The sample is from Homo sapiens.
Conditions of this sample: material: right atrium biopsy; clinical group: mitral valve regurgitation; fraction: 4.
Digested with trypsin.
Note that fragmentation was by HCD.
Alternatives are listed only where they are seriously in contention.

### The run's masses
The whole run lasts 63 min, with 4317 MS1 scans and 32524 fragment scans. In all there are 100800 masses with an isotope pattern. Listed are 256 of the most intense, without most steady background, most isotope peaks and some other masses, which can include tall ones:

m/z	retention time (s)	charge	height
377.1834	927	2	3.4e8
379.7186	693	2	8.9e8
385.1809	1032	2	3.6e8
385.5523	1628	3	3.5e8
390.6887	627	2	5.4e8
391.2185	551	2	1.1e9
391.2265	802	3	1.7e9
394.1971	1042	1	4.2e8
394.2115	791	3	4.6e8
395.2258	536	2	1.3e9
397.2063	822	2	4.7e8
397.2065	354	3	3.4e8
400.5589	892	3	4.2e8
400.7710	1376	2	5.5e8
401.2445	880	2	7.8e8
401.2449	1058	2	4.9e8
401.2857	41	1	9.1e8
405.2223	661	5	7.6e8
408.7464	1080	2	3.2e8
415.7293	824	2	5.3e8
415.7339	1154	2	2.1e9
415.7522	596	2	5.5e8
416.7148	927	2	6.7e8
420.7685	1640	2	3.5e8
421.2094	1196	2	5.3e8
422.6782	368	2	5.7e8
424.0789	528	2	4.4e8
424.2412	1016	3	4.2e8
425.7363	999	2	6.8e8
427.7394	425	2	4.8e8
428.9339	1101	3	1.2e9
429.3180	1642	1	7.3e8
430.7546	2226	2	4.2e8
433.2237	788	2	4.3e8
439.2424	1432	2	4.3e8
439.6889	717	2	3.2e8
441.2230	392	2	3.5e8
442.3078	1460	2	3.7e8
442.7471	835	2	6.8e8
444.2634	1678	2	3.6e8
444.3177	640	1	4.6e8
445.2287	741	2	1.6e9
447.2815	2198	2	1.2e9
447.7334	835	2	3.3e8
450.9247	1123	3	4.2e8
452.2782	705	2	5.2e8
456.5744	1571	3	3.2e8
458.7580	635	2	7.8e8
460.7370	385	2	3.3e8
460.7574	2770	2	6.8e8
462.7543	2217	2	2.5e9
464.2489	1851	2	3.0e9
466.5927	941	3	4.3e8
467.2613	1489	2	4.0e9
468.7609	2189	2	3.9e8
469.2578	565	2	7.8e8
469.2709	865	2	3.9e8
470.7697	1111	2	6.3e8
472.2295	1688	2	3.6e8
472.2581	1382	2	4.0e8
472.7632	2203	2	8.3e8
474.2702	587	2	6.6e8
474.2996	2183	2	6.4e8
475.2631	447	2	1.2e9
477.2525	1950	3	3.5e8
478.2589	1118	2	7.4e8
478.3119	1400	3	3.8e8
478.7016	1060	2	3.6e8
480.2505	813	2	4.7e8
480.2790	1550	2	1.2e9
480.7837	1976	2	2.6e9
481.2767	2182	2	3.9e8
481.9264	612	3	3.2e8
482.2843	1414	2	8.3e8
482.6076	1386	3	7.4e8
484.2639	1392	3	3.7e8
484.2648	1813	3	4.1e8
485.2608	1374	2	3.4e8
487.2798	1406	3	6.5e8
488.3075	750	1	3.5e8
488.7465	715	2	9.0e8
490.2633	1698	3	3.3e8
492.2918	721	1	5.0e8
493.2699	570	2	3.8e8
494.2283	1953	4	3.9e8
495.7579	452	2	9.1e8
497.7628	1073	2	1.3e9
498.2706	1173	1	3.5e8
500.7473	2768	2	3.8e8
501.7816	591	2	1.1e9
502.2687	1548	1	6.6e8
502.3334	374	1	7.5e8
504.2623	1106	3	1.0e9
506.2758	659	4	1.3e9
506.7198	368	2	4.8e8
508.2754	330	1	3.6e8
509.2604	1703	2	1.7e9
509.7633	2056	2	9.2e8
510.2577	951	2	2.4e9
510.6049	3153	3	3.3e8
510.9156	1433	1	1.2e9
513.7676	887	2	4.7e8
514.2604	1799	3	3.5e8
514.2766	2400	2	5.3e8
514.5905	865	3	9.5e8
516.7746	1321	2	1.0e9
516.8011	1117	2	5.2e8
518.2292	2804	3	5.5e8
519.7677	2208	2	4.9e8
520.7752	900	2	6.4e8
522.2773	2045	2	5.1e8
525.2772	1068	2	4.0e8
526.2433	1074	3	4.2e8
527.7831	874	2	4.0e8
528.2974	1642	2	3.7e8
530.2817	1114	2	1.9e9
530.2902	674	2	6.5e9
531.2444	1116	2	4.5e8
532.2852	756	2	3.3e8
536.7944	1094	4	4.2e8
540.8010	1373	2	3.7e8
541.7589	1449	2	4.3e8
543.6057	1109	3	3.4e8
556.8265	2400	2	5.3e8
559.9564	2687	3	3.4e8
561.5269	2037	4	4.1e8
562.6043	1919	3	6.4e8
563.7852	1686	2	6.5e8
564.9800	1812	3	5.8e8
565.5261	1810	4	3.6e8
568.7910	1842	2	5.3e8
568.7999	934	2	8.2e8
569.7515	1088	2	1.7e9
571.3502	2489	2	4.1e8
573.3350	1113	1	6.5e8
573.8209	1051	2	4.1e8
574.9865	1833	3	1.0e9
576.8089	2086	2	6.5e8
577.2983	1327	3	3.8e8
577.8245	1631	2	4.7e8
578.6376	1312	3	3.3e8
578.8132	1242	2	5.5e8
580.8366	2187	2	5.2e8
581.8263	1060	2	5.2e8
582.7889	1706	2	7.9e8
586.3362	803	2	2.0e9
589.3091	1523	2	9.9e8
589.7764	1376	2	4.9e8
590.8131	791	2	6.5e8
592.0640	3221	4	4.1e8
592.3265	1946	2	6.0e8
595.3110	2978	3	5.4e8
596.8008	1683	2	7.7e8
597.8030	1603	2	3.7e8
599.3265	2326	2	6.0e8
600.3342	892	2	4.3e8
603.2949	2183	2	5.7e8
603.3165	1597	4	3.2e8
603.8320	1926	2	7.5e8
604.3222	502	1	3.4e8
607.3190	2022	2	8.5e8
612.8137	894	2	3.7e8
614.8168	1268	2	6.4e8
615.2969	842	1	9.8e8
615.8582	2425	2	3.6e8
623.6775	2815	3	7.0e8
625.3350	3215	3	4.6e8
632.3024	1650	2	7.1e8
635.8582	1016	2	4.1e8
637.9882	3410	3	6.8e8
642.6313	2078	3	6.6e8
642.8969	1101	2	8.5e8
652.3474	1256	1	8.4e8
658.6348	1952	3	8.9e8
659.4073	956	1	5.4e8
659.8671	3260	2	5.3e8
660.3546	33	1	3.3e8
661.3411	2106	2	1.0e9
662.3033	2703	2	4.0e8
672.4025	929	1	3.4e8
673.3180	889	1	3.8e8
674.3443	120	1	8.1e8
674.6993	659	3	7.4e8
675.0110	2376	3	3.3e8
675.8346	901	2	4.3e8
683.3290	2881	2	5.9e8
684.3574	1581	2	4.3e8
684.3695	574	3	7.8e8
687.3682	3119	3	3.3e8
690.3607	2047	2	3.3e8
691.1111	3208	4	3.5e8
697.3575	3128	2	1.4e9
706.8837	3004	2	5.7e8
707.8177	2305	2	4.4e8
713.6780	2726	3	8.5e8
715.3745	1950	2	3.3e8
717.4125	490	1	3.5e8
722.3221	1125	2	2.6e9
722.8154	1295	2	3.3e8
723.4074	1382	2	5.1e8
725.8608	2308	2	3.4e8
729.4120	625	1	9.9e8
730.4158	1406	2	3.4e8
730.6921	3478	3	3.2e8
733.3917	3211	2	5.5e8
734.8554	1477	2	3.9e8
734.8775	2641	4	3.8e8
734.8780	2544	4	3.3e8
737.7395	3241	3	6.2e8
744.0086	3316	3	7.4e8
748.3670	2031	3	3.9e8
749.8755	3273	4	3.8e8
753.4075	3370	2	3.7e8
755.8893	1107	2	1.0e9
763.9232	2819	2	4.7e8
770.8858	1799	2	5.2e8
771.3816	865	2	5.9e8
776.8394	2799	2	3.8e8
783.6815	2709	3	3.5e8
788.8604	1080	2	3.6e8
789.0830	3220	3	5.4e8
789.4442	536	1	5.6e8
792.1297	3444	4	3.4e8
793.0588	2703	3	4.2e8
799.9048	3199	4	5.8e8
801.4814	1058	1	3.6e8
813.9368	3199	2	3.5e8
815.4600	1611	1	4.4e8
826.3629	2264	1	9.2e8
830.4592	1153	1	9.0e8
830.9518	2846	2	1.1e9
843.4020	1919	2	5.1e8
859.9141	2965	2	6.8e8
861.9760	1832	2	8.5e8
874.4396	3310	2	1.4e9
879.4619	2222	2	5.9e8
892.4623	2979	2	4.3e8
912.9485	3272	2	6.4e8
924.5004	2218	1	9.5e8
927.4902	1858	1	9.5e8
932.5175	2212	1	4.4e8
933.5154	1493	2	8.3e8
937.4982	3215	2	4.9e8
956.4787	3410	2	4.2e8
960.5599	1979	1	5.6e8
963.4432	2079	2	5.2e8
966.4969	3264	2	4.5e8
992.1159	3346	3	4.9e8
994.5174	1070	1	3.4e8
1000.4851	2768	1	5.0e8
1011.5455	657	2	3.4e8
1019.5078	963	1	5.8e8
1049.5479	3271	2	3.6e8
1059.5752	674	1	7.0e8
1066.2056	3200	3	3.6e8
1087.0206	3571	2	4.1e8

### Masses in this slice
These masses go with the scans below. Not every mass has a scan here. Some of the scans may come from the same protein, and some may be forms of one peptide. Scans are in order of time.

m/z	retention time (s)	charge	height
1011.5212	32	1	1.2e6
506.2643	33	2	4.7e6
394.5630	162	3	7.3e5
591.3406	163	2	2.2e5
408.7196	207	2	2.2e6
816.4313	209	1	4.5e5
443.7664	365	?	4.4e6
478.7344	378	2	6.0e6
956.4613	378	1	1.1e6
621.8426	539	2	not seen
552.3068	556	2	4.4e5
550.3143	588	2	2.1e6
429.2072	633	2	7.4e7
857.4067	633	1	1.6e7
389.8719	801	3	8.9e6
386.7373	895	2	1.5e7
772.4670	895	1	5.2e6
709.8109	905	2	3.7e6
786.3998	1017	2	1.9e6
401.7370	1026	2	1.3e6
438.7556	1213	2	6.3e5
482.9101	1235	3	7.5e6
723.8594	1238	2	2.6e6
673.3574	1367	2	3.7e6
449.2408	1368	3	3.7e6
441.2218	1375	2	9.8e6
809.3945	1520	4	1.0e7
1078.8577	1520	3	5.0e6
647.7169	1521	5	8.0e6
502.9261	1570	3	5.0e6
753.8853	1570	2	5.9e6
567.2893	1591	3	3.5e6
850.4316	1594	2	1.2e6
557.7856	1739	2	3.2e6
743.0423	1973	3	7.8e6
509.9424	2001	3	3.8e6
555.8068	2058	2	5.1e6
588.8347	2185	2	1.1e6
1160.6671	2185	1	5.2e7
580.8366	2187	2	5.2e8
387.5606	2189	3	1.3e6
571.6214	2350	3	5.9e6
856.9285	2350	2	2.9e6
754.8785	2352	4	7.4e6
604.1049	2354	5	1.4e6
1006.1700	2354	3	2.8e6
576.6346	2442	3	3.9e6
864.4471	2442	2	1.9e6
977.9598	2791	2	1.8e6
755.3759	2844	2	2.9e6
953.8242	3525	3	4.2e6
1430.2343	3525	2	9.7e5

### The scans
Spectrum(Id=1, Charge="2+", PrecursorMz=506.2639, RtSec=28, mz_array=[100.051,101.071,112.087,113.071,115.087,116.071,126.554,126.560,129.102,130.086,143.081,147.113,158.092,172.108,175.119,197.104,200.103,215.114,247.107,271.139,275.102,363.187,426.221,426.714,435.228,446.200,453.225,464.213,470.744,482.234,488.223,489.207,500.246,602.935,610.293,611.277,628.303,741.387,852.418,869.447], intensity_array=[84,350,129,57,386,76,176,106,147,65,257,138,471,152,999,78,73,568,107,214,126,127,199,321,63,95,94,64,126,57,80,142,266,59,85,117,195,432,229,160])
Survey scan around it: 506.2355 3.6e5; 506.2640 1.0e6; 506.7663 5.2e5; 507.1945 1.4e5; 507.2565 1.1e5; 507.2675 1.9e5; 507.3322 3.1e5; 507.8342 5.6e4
ID: AAQLQHSEK (almost certain)
Annotated peaks:
ion	m/z
y1	147.113
y3	363.187
y4	500.246
y5	628.303
y6	741.387
y7	869.447
y7++	435.228
y8++	470.744
b2	143.081
b3	271.139
y1-H2O	129.102
y1-NH3	130.086
y4-H2O	482.234
y5-H2O	610.293
y5-NH3	611.277
y7-NH3	852.418
y7-H2O++	426.221
y7-NH3++	426.714
a2	115.087
AQ-CO internal	172.108
AQ internal	200.103
imm. Q	101.071

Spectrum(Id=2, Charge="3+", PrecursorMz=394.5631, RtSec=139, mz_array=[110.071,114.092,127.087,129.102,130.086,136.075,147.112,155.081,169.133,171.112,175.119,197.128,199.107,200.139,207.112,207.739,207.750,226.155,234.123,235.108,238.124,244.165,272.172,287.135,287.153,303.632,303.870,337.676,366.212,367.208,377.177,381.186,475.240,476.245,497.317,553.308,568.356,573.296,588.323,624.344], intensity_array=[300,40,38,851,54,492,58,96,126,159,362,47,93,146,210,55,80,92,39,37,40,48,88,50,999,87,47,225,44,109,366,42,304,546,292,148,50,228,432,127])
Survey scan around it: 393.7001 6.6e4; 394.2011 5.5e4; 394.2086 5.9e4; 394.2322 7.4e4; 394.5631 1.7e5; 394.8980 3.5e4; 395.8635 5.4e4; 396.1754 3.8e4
ID: KTNAQAAPKPR (highly likely)
Annotated peaks:
ion	m/z
y1	175.119
y2	272.172
y4	497.317
y5	568.356

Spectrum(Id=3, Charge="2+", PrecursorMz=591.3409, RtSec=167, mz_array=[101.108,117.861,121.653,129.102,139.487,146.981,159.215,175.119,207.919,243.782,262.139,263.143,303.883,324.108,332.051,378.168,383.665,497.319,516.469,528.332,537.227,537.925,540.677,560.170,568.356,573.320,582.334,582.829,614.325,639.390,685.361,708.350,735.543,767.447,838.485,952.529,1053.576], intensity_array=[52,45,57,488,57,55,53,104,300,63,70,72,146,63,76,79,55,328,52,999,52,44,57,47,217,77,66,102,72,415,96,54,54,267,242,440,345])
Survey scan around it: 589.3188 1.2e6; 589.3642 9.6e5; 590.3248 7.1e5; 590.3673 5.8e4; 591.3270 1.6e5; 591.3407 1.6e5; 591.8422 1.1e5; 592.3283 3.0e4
Same neutral mass as scan 2, at another charge and at about the same time. The peaks in common include that scan's y1, y4 and y5.
ID: KTNAQAAPKPR (almost certain)
Annotated peaks:
ion	m/z
y1	175.119
y4	497.319
y5	568.356
y6	639.390
y7	767.447
y8	838.485
y9	952.529
y10	1053.576
b6	614.325
b7	685.361
b5-H2O++	263.143
a1	101.108
parent-H2O++	582.334
parent-NH3++	582.829

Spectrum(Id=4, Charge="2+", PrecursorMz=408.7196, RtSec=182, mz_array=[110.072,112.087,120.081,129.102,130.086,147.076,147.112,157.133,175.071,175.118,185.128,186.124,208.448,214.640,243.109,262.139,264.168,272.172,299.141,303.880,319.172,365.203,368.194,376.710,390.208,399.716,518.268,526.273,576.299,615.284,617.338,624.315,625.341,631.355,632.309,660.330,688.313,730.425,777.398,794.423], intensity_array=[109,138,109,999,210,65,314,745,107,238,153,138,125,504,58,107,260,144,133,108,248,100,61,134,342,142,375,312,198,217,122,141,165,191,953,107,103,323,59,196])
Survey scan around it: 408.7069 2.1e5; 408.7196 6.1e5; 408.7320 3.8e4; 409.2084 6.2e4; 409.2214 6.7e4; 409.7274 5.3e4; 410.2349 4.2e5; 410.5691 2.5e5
ID: AINQAGSR (almost certain)
Annotated peaks:
ion	m/z
y1	175.118
y3	319.172
y4	390.208
y5	518.268
y6	632.309
b2	185.128
y6-NH3	615.284
b7-H2O	624.315
a2	157.133
parent-H2O++	399.716
imm. R-NH3	112.087

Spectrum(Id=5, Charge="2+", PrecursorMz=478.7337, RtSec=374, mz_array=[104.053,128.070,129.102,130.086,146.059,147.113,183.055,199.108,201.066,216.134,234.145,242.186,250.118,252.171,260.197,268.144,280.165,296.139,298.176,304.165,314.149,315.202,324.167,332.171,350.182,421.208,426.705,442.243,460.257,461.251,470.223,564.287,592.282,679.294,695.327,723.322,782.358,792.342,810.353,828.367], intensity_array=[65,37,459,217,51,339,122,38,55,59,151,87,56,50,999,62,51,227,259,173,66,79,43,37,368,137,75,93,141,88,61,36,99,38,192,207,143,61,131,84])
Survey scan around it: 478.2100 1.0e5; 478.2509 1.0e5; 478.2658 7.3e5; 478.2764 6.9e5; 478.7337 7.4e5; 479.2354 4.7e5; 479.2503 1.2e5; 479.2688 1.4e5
ID: NYRGTMSK (highly likely)
Annotated peaks:
ion	m/z
y1	147.113
y2	234.145
b5	592.282
b6	723.322
b7	810.353
y1-H2O	129.102
y1-NH3	130.086
y2-H2O	216.134
b7-H2O	792.342
a2	250.118
a5	564.287
a6	695.327
a7	782.358
parent-NH3++	470.223
imm. M	104.053

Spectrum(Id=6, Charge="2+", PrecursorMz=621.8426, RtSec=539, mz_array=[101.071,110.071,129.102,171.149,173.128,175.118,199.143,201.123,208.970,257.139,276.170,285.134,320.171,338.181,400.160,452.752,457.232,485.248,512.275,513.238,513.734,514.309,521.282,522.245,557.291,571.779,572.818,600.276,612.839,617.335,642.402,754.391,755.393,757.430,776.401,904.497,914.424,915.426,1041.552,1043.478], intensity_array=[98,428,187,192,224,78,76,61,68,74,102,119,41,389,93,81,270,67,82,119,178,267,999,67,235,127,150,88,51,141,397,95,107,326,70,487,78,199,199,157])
ID: TVHFDKPNRK selected as M+1 (almost certain)
Annotated peaks:
ion	m/z
y4	514.309
y5	642.402
y6	757.430
y7	904.497
y7++	452.752
y8	1041.552
y8++	521.282
b2	201.123
b3	338.181
b4	485.248
b5	600.276
y1-H2O	129.102
y8-H2O++	512.275
b3-H2O	320.171
a2	173.128
HF-CO internal	257.139
HF internal	285.134
HFD internal	400.160
imm. H	110.071

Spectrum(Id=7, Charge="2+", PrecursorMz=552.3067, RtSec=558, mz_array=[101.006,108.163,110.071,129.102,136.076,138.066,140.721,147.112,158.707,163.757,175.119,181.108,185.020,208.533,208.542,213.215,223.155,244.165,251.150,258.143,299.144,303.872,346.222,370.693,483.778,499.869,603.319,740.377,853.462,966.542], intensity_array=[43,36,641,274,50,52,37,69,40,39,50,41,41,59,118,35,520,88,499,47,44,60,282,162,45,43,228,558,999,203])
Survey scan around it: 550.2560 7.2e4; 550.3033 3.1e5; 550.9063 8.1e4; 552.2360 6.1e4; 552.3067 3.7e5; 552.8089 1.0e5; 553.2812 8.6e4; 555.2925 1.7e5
ID: HLLHSVNQR (highly likely)
Annotated peaks:
ion	m/z
y1	175.119
y5	603.319
y6	740.377
y6++	370.693
y7	853.462
y8	966.542
y8++	483.778
b2	251.150
b3-H2O	346.222
a2	223.155
imm. H	110.071

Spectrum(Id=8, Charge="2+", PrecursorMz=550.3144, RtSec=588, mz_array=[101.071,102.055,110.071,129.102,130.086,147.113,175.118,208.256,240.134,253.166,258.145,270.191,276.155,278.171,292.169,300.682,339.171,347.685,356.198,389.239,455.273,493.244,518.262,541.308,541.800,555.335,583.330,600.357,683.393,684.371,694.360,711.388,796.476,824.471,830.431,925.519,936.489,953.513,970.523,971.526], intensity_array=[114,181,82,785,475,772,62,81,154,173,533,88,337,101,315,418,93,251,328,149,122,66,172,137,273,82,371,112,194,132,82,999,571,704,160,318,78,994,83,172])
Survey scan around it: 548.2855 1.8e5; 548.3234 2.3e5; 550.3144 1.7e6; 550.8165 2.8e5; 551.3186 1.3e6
ID: IRANQQLEK (almost certain)
Annotated peaks:
ion	m/z
y1	147.113
y2	276.155
y3	389.239
y7	830.431
b2	270.191
b4	455.273
b5	583.330
b5++	292.169
b6	711.388
b6++	356.198
b7	824.471
b8	953.513
y1-H2O	129.102
y1-NH3	130.086
y2-H2O	258.145
b2-NH3	253.166
b6-NH3	694.360
b6-NH3++	347.685
b8-NH3	936.489
a5	555.335
a6	683.393
a7	796.476
a8	925.519
parent-H2O++	541.308
parent-NH3++	541.800
imm. Q	101.071
imm. E	102.055

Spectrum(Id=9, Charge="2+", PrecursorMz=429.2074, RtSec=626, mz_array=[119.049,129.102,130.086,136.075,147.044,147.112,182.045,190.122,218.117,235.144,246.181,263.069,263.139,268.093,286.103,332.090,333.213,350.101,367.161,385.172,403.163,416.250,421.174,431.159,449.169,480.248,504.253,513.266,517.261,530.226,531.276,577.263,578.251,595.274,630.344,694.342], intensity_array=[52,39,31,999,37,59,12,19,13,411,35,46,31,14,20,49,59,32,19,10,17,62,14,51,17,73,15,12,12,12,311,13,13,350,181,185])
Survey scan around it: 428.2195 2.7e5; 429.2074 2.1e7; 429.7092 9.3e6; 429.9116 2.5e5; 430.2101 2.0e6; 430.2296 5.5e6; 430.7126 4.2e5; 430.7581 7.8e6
ID: YVDM[+15.9949]SVK (almost certain)
Annotated peaks:
ion	m/z
y1	147.112
y2	246.181
y3	333.213
y4	480.248
y5	595.274
y6	694.342
b2	263.139
y1-H2O	129.102
y1-NH3	130.086
y4-CH4SO	416.250
y5-CH4SO	531.276
y5-H2O	577.263
y5-NH3	578.251
y6-CH4SO	630.344
a2	235.144
DM[+15.9949] internal	263.069
DM[+15.9949]S-H2O internal	332.090
DM[+15.9949]S internal	350.101
VDM[+15.9949]S internal	449.169
imm. Y	136.075

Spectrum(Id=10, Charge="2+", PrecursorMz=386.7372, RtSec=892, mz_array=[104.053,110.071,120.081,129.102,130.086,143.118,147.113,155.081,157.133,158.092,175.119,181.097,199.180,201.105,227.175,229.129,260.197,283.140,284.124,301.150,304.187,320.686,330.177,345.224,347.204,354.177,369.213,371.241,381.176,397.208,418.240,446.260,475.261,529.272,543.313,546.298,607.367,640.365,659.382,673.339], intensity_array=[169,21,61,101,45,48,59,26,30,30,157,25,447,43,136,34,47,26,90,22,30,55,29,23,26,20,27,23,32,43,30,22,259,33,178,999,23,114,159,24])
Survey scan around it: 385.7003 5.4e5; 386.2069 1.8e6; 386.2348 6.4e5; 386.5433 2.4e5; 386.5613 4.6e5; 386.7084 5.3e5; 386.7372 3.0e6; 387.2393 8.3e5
ID: LLAGATAR (almost certain)
Annotated peaks:
ion	m/z
y1	175.119
y3	347.204
y4	418.240
y5	475.261
y6	546.298
y7	659.382
b2	227.175
y1-NH3	158.092
y2-NH3	229.129
y3-NH3	330.177
y6-NH3	529.272
a2	199.180
AGAT internal	301.150

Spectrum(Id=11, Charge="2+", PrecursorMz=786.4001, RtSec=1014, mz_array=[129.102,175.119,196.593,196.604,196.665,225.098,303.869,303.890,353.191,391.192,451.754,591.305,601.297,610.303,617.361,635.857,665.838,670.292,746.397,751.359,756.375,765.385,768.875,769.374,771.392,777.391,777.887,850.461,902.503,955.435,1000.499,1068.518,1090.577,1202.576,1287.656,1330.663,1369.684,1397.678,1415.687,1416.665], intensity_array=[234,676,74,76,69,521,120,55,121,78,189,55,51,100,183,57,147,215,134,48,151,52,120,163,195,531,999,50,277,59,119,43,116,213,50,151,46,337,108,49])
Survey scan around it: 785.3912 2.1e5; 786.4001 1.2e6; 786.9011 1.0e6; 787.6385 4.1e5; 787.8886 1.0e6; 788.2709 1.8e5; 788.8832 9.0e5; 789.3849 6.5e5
ID: unknown

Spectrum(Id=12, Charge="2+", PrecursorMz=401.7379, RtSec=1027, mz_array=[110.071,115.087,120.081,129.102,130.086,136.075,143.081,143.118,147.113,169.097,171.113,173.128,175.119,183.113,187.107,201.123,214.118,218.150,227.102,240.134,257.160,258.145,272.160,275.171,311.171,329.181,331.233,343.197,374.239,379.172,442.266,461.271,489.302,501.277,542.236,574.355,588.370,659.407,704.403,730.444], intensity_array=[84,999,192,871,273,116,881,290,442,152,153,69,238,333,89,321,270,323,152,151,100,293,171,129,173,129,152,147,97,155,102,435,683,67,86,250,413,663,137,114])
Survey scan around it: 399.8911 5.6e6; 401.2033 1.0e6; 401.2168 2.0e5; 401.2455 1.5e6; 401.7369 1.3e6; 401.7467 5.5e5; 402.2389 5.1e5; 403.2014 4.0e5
ID: EVLSVQK (highly likely)
Annotated peaks:
ion	m/z
y1	147.113
y2	275.171
y3	374.239
y4	461.271
y5	574.355
y1-H2O	129.102
y1-NH3	130.086
y2-H2O	257.160
y2-NH3	258.145
a2	201.123

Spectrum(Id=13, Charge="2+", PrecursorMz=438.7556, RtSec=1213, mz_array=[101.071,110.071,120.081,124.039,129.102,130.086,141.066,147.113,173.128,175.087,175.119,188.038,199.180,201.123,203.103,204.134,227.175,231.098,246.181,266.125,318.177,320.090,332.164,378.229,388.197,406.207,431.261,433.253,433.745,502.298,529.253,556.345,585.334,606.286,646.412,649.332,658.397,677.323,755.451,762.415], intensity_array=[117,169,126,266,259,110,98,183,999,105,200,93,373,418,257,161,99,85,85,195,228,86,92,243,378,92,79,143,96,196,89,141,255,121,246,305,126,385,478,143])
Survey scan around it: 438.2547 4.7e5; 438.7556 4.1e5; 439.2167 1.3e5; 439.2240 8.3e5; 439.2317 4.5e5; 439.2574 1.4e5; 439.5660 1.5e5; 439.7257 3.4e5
ID: ILM[+15.9949]AINGK selected as M+1 (highly likely)
Annotated peaks:
ion	m/z
y1	147.113
y2	204.134
y3	318.177
y4	431.261
y5	502.298
y6	649.332
y7	762.415
b2	227.175
y1-H2O	129.102
y1-NH3	130.086
y6-CH4SO	585.334
a2	199.180
LM[+15.9949]A internal	332.164

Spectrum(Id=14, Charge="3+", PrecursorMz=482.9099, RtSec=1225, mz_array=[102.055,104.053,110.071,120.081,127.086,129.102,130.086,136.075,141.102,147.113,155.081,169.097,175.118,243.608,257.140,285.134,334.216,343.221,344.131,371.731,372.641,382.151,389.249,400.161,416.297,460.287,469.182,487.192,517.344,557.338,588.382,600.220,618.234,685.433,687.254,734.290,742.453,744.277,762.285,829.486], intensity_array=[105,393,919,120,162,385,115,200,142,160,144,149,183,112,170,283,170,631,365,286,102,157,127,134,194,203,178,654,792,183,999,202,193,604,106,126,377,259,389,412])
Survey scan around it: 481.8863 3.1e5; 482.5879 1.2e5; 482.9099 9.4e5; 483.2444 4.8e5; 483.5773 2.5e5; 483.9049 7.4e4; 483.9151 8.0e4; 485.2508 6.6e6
ID: HFN[+0.9840]SMSGPATLRK (almost certain)
Annotated peaks:
ion	m/z
y1	147.113
y3	416.297
y4	517.344
y5	588.382
y6	685.433
y6++	343.221
y7	742.453
y7++	371.731
y8	829.486
b2	285.134
b3	400.161
b4	487.192
b5	618.234
b7	762.285
y1-H2O	129.102
y1-NH3	130.086
y6-H2O++	334.216
b3-H2O	382.151
b4-H2O	469.182
b5-H2O	600.220
b6-H2O	687.254
b6-H2O++	344.131
b7-H2O	744.277
b7-H2O++	372.641
a2	257.140
a7	734.290
GP-CO internal	127.086
PA-CO internal	141.102
GP internal	155.081
PA internal	169.097
imm. M	104.053
imm. H	110.071
imm. F	120.081

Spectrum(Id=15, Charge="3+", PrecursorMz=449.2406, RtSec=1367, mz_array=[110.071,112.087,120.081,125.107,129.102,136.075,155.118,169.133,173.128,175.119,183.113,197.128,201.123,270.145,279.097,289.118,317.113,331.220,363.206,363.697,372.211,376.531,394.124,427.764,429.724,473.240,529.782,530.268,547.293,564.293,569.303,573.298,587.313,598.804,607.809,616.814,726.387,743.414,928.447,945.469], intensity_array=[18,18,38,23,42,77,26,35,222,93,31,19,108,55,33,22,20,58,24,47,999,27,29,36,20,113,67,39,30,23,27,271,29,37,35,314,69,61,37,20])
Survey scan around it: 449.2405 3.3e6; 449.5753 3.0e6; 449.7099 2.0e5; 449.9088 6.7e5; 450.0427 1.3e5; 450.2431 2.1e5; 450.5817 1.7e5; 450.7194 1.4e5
ID: LSSLSDPVSERR (almost certain)
Annotated peaks:
ion	m/z
y1	175.119
y2	331.220
y4	547.293
y6	743.414
y6++	372.211
y7++	429.724
y8	945.469
y8++	473.240
y9++	529.782
y10++	573.298
y11++	616.814
b2	201.123
y4-NH3	530.268
y6-NH3	726.387
y6-H2O++	363.206
y6-NH3++	363.697
y8-NH3	928.447
y10-H2O++	564.293
y11-H2O++	607.809
b2-H2O	183.113
b3-H2O	270.145
a2	173.128
PV-CO internal	169.133
PV internal	197.128
PVSER internal	569.303
imm. R-NH3	112.087

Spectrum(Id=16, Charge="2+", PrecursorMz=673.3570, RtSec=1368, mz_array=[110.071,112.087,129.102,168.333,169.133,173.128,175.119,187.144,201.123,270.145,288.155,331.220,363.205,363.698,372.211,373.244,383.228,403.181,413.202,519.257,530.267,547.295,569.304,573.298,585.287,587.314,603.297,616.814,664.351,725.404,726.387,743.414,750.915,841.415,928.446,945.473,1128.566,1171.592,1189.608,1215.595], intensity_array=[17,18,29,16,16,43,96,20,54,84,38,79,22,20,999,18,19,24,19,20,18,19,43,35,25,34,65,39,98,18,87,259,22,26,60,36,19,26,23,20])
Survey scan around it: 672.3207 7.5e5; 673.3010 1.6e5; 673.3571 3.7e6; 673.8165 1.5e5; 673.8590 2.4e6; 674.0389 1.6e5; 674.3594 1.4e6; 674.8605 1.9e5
The same neutral mass as scan 15, in a different charge state and at about the same time. Recurring here: that scan's y1, y2, y4, y6, y6++, y8, y10++ and y11++.
ID: LSSLSDPVSERR (almost certain)
Annotated peaks:
ion	m/z
y1	175.119
y2	331.220
y4	547.295
y6	743.414
y6++	372.211
y8	945.473
y10++	573.298
y11++	616.814
b2	201.123
b3	288.155
b6	603.297
b11	1171.592
y4-NH3	530.267
y6-H2O	725.404
y6-NH3	726.387
y6-H2O++	363.205
y6-NH3++	363.698
y7-NH3	841.415
y8-NH3	928.446
y10-NH3	1128.566
y11-NH3	1215.595
b3-H2O	270.145
b4-H2O	383.228
b6-H2O	585.287
a2	173.128
parent-H2O++	664.351
SLSD internal	403.181
LSDP internal	413.202
PVSER internal	569.304
imm. R-NH3	112.087

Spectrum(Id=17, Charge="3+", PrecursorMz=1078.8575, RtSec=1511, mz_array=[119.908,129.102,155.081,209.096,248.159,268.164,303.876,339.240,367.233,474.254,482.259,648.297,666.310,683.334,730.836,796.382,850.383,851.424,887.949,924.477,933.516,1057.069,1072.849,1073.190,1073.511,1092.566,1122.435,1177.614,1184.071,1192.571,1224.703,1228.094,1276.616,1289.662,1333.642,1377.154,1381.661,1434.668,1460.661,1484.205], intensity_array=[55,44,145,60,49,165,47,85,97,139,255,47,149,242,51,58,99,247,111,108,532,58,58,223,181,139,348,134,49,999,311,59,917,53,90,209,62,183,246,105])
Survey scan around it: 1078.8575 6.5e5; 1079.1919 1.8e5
ID: PGLVDSNPAPPESQEKKPLKPC[+57.0215]C[+57.0215]AC[+57.0215]PETK (highly likely)
Annotated peaks:
ion	m/z
y2	248.159
y4	474.254
y9	1122.435
y12	1460.661
y12++	730.836
y20++	1192.571
y21++	1228.094
y22++	1276.616
y23++	1333.642
y24++	1377.154
y25++	1434.668
y26++	1484.205
b2	155.081
b3	268.164
b4	367.233
b5	482.259
b7	683.334
b9	851.424
b17++	887.949
b20++	1057.069
y1-H2O	129.102
b7-NH3	666.310
a4	339.240
parent-H2O+++	1072.849

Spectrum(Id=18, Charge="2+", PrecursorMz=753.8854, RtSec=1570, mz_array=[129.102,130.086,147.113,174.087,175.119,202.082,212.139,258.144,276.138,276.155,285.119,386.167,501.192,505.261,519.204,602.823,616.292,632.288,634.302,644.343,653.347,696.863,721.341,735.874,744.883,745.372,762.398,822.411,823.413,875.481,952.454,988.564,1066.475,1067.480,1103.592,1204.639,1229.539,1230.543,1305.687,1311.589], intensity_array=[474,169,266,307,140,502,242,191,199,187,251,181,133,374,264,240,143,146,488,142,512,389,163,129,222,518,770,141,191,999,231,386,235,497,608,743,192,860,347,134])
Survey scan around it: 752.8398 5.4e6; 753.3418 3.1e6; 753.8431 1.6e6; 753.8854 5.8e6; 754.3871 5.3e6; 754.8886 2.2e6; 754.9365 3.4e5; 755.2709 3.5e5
ID: NSTTDILKETQEK (almost certain)
Annotated peaks:
ion	m/z
y1	147.113
y2	276.155
y4	505.261
y5	634.302
y6	762.398
y7	875.481
y8	988.564
y9	1103.592
y10	1204.639
y10++	602.823
y11	1305.687
y11++	653.347
y12++	696.863
b2	202.082
b5	519.204
b6	632.288
b7	745.372
y1-H2O	129.102
y1-NH3	130.086
y2-H2O	258.144
y5-H2O	616.292
y11-H2O++	644.343
b3-H2O	285.119
b4-H2O	386.167
b5-H2O	501.192
a2	174.087
parent-H2O++	744.883

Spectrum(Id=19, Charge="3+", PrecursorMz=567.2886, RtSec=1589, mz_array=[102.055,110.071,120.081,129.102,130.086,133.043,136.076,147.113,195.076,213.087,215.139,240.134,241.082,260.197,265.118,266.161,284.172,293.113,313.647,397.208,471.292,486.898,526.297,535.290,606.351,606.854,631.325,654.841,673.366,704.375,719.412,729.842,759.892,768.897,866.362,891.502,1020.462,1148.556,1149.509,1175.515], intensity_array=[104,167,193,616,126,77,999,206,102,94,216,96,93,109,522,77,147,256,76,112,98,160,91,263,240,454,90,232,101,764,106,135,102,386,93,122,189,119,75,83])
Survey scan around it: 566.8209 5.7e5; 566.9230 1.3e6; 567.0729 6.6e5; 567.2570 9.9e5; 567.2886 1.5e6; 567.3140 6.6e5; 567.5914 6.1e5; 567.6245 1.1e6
ID: YEVFRTEEEEKIK (highly likely)
Annotated peaks:
ion	m/z
y1	147.113
y2	260.197
y10++	654.841
y11++	704.375
y12++	768.897
b2	293.113
y1-H2O	129.102
y1-NH3	130.086
y12-H2O++	759.892
a2	265.118
imm. E	102.055
imm. F	120.081
imm. Y	136.076

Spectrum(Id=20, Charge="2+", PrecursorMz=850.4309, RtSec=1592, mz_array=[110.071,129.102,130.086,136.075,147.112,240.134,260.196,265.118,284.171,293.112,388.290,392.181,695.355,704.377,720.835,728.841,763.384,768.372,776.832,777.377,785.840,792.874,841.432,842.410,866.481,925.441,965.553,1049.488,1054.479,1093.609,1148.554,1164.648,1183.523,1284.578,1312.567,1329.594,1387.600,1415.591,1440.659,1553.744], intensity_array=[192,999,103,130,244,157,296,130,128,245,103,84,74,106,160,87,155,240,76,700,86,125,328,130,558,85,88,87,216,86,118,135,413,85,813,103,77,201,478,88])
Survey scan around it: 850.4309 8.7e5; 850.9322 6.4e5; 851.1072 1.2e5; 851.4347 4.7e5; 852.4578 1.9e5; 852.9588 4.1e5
The same neutral mass as scan 19, in a different charge state and at about the same time. The peaks in common include that scan's b2, y1, y2 and y11++.
ID: YEVFRTEEEEKIK (almost certain)
Annotated peaks:
ion	m/z
y1	147.112
y2	260.196
y3	388.290
y11++	704.377
b2	293.112
b3	392.181
b5	695.355
b7	925.441
b8	1054.479
b9	1183.523
b10	1312.567
b11	1440.659
b11++	720.835
b12	1553.744
b12++	777.377
y1-H2O	129.102
y1-NH3	130.086
b12-H2O++	768.372
a2	265.118
a10	1284.578
imm. Y	136.075

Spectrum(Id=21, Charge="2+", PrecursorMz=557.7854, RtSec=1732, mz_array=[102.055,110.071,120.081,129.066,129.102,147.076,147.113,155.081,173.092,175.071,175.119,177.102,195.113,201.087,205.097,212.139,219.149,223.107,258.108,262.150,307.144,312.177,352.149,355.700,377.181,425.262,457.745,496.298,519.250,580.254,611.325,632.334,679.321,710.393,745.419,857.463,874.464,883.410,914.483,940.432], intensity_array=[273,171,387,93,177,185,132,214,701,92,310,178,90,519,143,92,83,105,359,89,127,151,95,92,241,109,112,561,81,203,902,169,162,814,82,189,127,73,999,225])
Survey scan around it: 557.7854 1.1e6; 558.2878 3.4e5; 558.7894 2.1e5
ID: AEGFVDALHR (almost certain)
Annotated peaks:
ion	m/z
y1	175.119
y2	312.177
y3	425.262
y4	496.298
y5	611.325
y6	710.393
y6++	355.700
y7	857.463
y8	914.483
y8++	457.745
b2	201.087
b3	258.108
a2	173.092
GF-CO internal	177.102
GF internal	205.097
imm. E	102.055
imm. H	110.071
imm. F	120.081

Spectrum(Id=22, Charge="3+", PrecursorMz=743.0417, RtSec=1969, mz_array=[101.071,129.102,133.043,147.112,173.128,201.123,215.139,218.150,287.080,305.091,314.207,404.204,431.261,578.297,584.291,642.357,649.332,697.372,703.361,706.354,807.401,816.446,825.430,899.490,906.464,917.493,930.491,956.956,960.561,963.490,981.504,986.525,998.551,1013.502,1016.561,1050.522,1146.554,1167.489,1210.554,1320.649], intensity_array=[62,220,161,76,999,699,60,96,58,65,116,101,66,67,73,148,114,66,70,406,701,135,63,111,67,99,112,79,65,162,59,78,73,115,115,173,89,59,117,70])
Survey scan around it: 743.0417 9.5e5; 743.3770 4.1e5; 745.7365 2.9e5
ID: no reliable match
Seems to contain ions of: TVLTGTKDTVC[+57.0215]SGVTGAM[+15.9949]NVAK (3+, m/z 742.71): y1 147.112, b2 201.123, y2 218.150, b3 314.207, y4 431.261, y5 578.297, y6 649.332, y7 706.354, y8 807.401, b8 816.446, b9 917.493, y10 963.490, b10 1016.561, y11 1050.522, y12 1210.554, b13 1320.649

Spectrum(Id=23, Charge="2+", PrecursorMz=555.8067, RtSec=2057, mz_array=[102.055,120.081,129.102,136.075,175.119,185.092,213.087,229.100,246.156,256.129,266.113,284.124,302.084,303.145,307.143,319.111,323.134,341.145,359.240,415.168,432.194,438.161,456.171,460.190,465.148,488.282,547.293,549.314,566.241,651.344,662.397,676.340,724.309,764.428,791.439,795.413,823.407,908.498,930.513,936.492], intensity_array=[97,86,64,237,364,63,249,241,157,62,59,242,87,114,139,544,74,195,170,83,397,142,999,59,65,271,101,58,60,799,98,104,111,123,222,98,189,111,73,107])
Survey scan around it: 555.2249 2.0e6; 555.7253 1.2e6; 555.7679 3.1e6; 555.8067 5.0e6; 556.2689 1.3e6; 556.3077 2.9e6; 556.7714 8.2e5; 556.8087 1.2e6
ID: YRELNFLR (almost certain)
Annotated peaks:
ion	m/z
y1	175.119
y4	549.314
y5	662.397
y6	791.439
b5	676.340
b6	823.407
b7	936.492
y7-NH3	930.513
b2-NH3	303.145
a6	795.413
a7	908.498
parent-NH3++	547.293
LNFL internal	488.282
imm. E	102.055
imm. F	120.081
imm. Y	136.075

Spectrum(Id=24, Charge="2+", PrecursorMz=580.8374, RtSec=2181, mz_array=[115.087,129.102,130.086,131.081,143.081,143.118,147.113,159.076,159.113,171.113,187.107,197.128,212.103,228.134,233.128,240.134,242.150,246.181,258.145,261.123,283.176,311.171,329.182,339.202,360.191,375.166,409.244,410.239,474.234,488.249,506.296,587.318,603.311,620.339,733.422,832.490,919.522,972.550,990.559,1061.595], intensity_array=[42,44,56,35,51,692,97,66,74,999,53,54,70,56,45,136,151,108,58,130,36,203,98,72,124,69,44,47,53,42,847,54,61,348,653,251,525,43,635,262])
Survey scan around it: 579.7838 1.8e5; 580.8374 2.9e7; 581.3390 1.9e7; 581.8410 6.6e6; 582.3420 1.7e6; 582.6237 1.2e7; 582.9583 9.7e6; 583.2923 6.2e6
ID: VAASVLNPYVK (almost certain)
Annotated peaks:
ion	m/z
y1	147.113
y2	246.181
y3	409.244
y4	506.296
y5	620.339
y6	733.422
y7	832.490
y8	919.522
y9	990.559
y10	1061.595
b2	171.113
b3	242.150
b4	329.182
y1-H2O	129.102
y1-NH3	130.086
y5-NH3	603.311
y9-H2O	972.550
b4-H2O	311.171
b5-H2O	410.239
a2	143.118
AA-CO internal	115.087
AS-CO internal	131.081
AA internal	143.081
AS internal	159.076
SV-CO internal	159.113
SV internal	187.107
NP internal	212.103
LN internal	228.134
PY-CO internal	233.128
ASV-H2O internal	240.134
ASV internal	258.145
PY internal	261.123
PYV internal	360.191
NPY internal	375.166
NPYV internal	474.234
LNPY internal	488.249

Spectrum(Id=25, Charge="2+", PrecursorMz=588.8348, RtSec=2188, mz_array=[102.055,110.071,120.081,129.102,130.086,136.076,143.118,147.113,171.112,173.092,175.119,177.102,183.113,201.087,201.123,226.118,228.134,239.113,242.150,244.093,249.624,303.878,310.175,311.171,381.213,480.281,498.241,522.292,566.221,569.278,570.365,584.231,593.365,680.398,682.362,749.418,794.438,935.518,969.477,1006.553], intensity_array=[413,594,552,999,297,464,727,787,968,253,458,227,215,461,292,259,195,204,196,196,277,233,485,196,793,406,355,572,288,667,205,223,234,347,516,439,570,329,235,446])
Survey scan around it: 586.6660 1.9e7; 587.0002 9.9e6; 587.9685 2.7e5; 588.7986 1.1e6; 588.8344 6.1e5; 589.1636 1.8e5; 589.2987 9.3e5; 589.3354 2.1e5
Against scan 24, this peptide measures about 15.99 Da heavier. Recurring here: scan 24's b2, b3 and y1. Moved by the same mass: scan 24's y4 to 522.292, y6 to 749.418, y8 to 935.518, y9 to 1006.553.
ID: VAASVLNP[+15.9949]YVK (more likely than not)
Annotated peaks:
ion	m/z
y1	147.113
y4	522.292
y6	749.418
y8	935.518
y9	1006.553
b2	171.112
b3	242.150
y1-H2O	129.102
y1-NH3	130.086
b4-H2O	311.171
a2	143.118
imm. Y	136.076

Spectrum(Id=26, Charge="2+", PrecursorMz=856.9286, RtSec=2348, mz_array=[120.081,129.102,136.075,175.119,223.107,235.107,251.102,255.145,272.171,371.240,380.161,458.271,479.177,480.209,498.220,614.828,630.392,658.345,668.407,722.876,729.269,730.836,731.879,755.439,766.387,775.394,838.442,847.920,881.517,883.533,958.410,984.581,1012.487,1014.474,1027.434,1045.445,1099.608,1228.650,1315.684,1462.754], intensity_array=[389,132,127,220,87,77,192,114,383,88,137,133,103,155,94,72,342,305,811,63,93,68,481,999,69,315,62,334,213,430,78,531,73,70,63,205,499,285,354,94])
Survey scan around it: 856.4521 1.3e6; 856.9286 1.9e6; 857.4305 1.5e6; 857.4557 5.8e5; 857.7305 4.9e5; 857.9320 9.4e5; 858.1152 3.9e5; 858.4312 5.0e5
ID: YSFSEDTKSPLSVPR (almost certain)
Annotated peaks:
ion	m/z
y1	175.119
y2	272.171
y3	371.240
y4	458.271
y6	668.407
y7	755.439
y8	883.533
y9	984.581
y10	1099.608
y11	1228.650
y11++	614.828
y12	1315.684
y12++	658.345
y13	1462.754
y13++	731.879
y14++	775.394
b2	251.102
b6	729.269
b8	958.410
b9	1045.445
y2-NH3	255.145
y13-H2O++	722.876
y14-H2O++	766.387
b3-H2O	380.161
b9-H2O	1027.434
a2	223.107
parent-H2O++	847.920
SF internal	235.107
FSED internal	479.177
imm. F	120.081
imm. Y	136.075

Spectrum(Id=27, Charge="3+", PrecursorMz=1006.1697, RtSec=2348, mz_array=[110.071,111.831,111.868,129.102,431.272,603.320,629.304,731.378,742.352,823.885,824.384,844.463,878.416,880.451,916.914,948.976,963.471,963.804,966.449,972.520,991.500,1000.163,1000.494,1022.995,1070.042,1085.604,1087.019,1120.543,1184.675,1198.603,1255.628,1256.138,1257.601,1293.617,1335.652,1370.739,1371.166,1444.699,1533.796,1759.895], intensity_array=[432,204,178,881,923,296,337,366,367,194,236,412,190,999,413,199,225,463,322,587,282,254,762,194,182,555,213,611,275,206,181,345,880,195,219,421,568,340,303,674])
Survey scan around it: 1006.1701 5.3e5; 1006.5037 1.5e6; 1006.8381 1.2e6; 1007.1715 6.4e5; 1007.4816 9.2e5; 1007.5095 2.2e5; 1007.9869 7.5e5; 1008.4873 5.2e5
ID: KFAC[+57.0215]NGTVIEHPEYGEVIQLQGDQRK (almost certain)
Annotated peaks:
ion	m/z
y3	431.272
y5	603.320
y6	731.378
y7	844.463
y8	972.520
y9	1085.604
y10	1184.675
y12	1370.739
y13	1533.796
y15	1759.895
y15++	880.451
y16++	948.976
y18++	1070.042
y21++	1198.603
y22++	1255.628
y23++	1335.652
y24++	1371.166
y25++	1444.699
y25+++	963.471
b8	878.416
b9	991.500
b10	1120.543
b11	1257.601
b11++	629.304
b13++	742.352
b14++	823.885
b16++	916.914
b17++	966.449
b18++	1022.995
b19++	1087.019
b23++	1293.617
y1-H2O	129.102
parent-H2O+++	1000.163
parent-NH3+++	1000.494
imm. H	110.071
b14++ M+1	824.384
y25+++ M+1	963.804
y22++ M+1	1256.138

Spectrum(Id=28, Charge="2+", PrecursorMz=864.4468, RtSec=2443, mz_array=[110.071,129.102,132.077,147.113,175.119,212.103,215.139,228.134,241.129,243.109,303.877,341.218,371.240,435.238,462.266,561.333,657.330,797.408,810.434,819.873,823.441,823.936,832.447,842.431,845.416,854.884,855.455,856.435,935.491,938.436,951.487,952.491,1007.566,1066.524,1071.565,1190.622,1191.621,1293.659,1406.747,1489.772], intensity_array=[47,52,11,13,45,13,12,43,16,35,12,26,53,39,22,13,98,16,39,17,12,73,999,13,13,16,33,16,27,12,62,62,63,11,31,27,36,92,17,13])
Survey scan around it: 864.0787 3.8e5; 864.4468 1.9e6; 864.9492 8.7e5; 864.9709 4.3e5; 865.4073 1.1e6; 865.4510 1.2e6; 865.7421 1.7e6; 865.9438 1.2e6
ID: TRANVDKVFFDLM[+15.9949]R (highly likely)
Annotated peaks:
ion	m/z
y1	175.119
y3	435.238
y8	1071.565
b6	657.330
b11	1293.659
b12	1406.747
y3-CH4SO	371.240
y8-CH4SO	1007.566
b2-NH3	241.129
b13-CH4SO	1489.772
parent-CH4SO++	832.447

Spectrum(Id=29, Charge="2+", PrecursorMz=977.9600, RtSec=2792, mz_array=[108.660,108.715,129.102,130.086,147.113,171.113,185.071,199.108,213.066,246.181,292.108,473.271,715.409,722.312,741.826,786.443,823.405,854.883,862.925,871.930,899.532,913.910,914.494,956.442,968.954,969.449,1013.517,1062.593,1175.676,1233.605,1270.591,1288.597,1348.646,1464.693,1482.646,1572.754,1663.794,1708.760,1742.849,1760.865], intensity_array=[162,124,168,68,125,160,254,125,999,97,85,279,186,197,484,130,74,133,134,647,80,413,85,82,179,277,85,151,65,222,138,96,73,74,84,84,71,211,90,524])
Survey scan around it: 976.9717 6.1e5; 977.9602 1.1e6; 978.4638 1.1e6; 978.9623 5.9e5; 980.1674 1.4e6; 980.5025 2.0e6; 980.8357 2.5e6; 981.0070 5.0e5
ID: unassigned

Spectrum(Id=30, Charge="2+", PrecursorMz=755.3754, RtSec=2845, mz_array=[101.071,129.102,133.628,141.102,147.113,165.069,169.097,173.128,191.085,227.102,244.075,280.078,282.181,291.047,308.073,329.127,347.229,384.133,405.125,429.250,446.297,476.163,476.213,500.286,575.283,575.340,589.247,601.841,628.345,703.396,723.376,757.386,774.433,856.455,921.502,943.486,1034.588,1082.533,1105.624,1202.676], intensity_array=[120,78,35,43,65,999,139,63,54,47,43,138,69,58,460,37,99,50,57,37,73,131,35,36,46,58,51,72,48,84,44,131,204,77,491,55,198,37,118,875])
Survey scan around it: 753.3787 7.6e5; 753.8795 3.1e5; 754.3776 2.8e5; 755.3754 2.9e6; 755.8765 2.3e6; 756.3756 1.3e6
ID: M[+15.9949]C[+57.0215]PAIFAQEVSLK (almost certain)
Annotated peaks:
ion	m/z
y1	147.113
y3	347.229
y4	446.297
y5	575.340
y6	703.396
y7	774.433
y8	921.502
y9	1034.588
y10	1105.624
y11	1202.676
y11++	601.841
b2	308.073
b3	405.125
b4	476.163
b5	589.247
y1-H2O	129.102
b2-CH4SO	244.075
a2	280.078
parent-CH4SO++	723.376
PA-CO internal	141.102
PA internal	169.097
PAI internal	282.181
C[+57.0215]PA internal	329.127
PAIF internal	429.250
FAQE internal	476.213
PAIFA internal	500.286
PAIFAQ internal	628.345
imm. Q	101.071

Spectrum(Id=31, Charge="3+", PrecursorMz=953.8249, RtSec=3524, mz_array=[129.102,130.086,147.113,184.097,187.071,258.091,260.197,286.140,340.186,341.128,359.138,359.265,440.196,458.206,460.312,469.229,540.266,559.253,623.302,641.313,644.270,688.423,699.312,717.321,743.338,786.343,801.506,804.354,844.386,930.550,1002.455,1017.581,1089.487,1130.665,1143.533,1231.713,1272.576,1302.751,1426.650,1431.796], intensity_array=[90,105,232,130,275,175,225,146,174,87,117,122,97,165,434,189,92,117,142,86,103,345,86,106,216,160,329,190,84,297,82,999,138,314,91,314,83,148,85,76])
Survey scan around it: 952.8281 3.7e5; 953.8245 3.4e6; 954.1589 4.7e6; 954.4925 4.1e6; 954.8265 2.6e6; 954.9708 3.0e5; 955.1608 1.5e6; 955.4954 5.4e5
ID: GEVPC[+57.0215]TVTSASPLEEATLSELK[+100.0160]TVLK (highly likely)
Annotated peaks:
ion	m/z
y1	147.113
y2	260.197
y3	359.265
y4	460.312
y5	688.423
y6	801.506
y7	930.550
y8	1017.581
y9	1130.665
y10	1231.713
y11	1302.751
y12	1431.796
b2	187.071
b3	286.140
b6	644.270
b7	743.338
b8	844.386
b10	1002.455
b11	1089.487
y1-H2O	129.102
y1-NH3	130.086
PC[+57.0215] internal	258.091
PLE internal	340.186
PC[+57.0215]T-H2O internal	341.128
PC[+57.0215]T internal	359.138
VPC[+57.0215]T internal	458.206
PLEE internal	469.229
PLEEA internal	540.266
PC[+57.0215]TVT internal	559.253
PLEEAT internal	641.313

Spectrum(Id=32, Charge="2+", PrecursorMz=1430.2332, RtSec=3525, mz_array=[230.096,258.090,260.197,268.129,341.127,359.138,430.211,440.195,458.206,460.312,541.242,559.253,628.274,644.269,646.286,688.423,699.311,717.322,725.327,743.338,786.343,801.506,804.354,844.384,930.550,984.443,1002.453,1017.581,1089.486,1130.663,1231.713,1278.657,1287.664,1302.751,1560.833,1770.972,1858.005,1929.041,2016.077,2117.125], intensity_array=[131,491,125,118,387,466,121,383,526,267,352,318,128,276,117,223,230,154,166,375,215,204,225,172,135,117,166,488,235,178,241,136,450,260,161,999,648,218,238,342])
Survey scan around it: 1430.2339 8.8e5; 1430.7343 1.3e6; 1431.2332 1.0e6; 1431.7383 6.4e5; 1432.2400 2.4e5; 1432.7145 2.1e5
The same neutral mass as scan 31, in a different charge state and at about the same time. Recurring here: that scan's y4, y5, y6, y7, y8, y9, y10 and y11.
ID: GEVPC[+57.0215]TVTSASPLEEATLSELK[+100.0160]TVLK (highly likely)
Annotated peaks:
ion	m/z
y2	260.197
y4	460.312
y5	688.423
y6	801.506
y7	930.550
y8	1017.581
y9	1130.663
y10	1231.713
y11	1302.751
y13	1560.833
y15	1770.972
y16	1858.005
y17	1929.041
y18	2016.077
y19	2117.125
y23++	1287.664
b6	644.269
b7	743.338
b8	844.384
b10	1002.453
b11	1089.486
y23-H2O++	1278.657
b3-H2O	268.129
b7-H2O	725.327
b10-H2O	984.443
PC[+57.0215]-CO internal	230.096
PC[+57.0215] internal	258.090
PC[+57.0215]T-H2O internal	341.127
PC[+57.0215]T internal	359.138
VPC[+57.0215]T internal	458.206
PC[+57.0215]TVT internal	559.253
PC[+57.0215]TVTS internal	646.286

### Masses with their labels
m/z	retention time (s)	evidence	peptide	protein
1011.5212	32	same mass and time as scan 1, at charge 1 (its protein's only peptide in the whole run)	AAQLQHSEK	CCDC6 (rests on one peptide)
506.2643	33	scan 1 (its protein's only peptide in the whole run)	AAQLQHSEK	CCDC6 (rests on one peptide)
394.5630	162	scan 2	KTNAQAAPKPR	MAP1S
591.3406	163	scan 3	KTNAQAAPKPR	MAP1S
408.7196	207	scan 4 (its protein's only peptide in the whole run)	AINQAGSR	MID1 (or a close relative) (rests on one peptide)
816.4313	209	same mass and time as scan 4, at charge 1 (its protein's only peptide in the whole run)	AINQAGSR	MID1 (or a close relative) (rests on one peptide)
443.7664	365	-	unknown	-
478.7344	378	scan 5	NYRGTMSK	PLG
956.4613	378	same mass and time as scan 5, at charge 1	NYRGTMSK	PLG
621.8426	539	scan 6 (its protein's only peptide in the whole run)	TVHFDKPNRK selected as M+1	RELCH (rests on one peptide)
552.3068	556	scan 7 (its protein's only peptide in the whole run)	HLLHSVNQR	KLHDC2 (rests on one peptide)
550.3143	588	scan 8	IRANQQLEK	IQGAP2
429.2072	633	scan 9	YVDM[+15.9949]SVK	ATP5PO
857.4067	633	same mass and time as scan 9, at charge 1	YVDM[+15.9949]SVK	ATP5PO
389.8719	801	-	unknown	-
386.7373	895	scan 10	LLAGATAR	NUDT8
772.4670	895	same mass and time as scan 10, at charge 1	LLAGATAR	NUDT8
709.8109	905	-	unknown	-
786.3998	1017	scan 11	unknown	-
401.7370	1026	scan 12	EVLSVQK	-
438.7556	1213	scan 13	ILM[+15.9949]AINGK selected as M+1	-
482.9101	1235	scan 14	HFN[+0.9840]SMSGPATLRK	ACOT9
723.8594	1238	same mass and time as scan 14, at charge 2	HFN[+0.9840]SMSGPATLRK	ACOT9
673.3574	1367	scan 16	LSSLSDPVSERR	SORBS1
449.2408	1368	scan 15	LSSLSDPVSERR	SORBS1
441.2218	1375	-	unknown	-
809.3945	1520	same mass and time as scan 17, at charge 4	PGLVDSNPAPPESQEKKPLKPC[+57.0215]C[+57.0215]AC[+57.0215]PETK	COX17
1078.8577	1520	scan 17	PGLVDSNPAPPESQEKKPLKPC[+57.0215]C[+57.0215]AC[+57.0215]PETK	COX17
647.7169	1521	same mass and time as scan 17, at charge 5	PGLVDSNPAPPESQEKKPLKPC[+57.0215]C[+57.0215]AC[+57.0215]PETK	COX17
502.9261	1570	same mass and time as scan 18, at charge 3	NSTTDILKETQEK	MIPEP
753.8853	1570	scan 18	NSTTDILKETQEK	MIPEP
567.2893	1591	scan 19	YEVFRTEEEEKIK	UCHL3
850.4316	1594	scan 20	YEVFRTEEEEKIK	UCHL3
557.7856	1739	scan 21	AEGFVDALHR	FUBP3
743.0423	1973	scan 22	unknown	-
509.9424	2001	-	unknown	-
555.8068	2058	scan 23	YRELNFLR	ACOX3
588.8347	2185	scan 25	VAASVLNP[+15.9949]YVK (uncertain)	ATP5PO, if the peptide is right
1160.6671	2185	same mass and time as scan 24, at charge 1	VAASVLNPYVK	ATP5PO
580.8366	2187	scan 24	VAASVLNPYVK	ATP5PO
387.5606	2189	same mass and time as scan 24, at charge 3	VAASVLNPYVK	ATP5PO
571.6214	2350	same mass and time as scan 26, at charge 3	YSFSEDTKSPLSVPR	SORBS1
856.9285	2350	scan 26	YSFSEDTKSPLSVPR	SORBS1
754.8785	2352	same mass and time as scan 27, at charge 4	KFAC[+57.0215]NGTVIEHPEYGEVIQLQGDQRK	EIF1B (or a close relative)
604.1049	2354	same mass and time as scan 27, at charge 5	KFAC[+57.0215]NGTVIEHPEYGEVIQLQGDQRK	EIF1B (or a close relative)
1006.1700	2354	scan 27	KFAC[+57.0215]NGTVIEHPEYGEVIQLQGDQRK	EIF1B (or a close relative)
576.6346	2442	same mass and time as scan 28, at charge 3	TRANVDKVFFDLM[+15.9949]R	RALB (or a close relative)
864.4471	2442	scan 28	TRANVDKVFFDLM[+15.9949]R	RALB (or a close relative)
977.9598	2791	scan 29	unknown	-
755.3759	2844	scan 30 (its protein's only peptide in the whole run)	M[+15.9949]C[+57.0215]PAIFAQEVSLK	PLCXD3 (rests on one peptide)
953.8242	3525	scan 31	GEVPC[+57.0215]TVTSASPLEEATLSELK[+100.0160]TVLK	ATP5PO
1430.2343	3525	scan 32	GEVPC[+57.0215]TVTSASPLEEATLSELK[+100.0160]TVLK	ATP5PO

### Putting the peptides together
- Scans 9, 24, 31 and 32: 3 peptides of ATP synthase peripheral stalk subunit OSCP, mitochondrial (ATP5PO, P48047). These scans cover residues 74-84, 137-162 and 193-199 of its 213 residues. Scan 25 may belong here too.
- Scans 15, 16 and 26: 2 peptides of Sorbin and SH3 domain-containing protein 1 (SORBS1, Q9BX66). These scans cover residues 324-335 and 464-478 of its 1292 residues.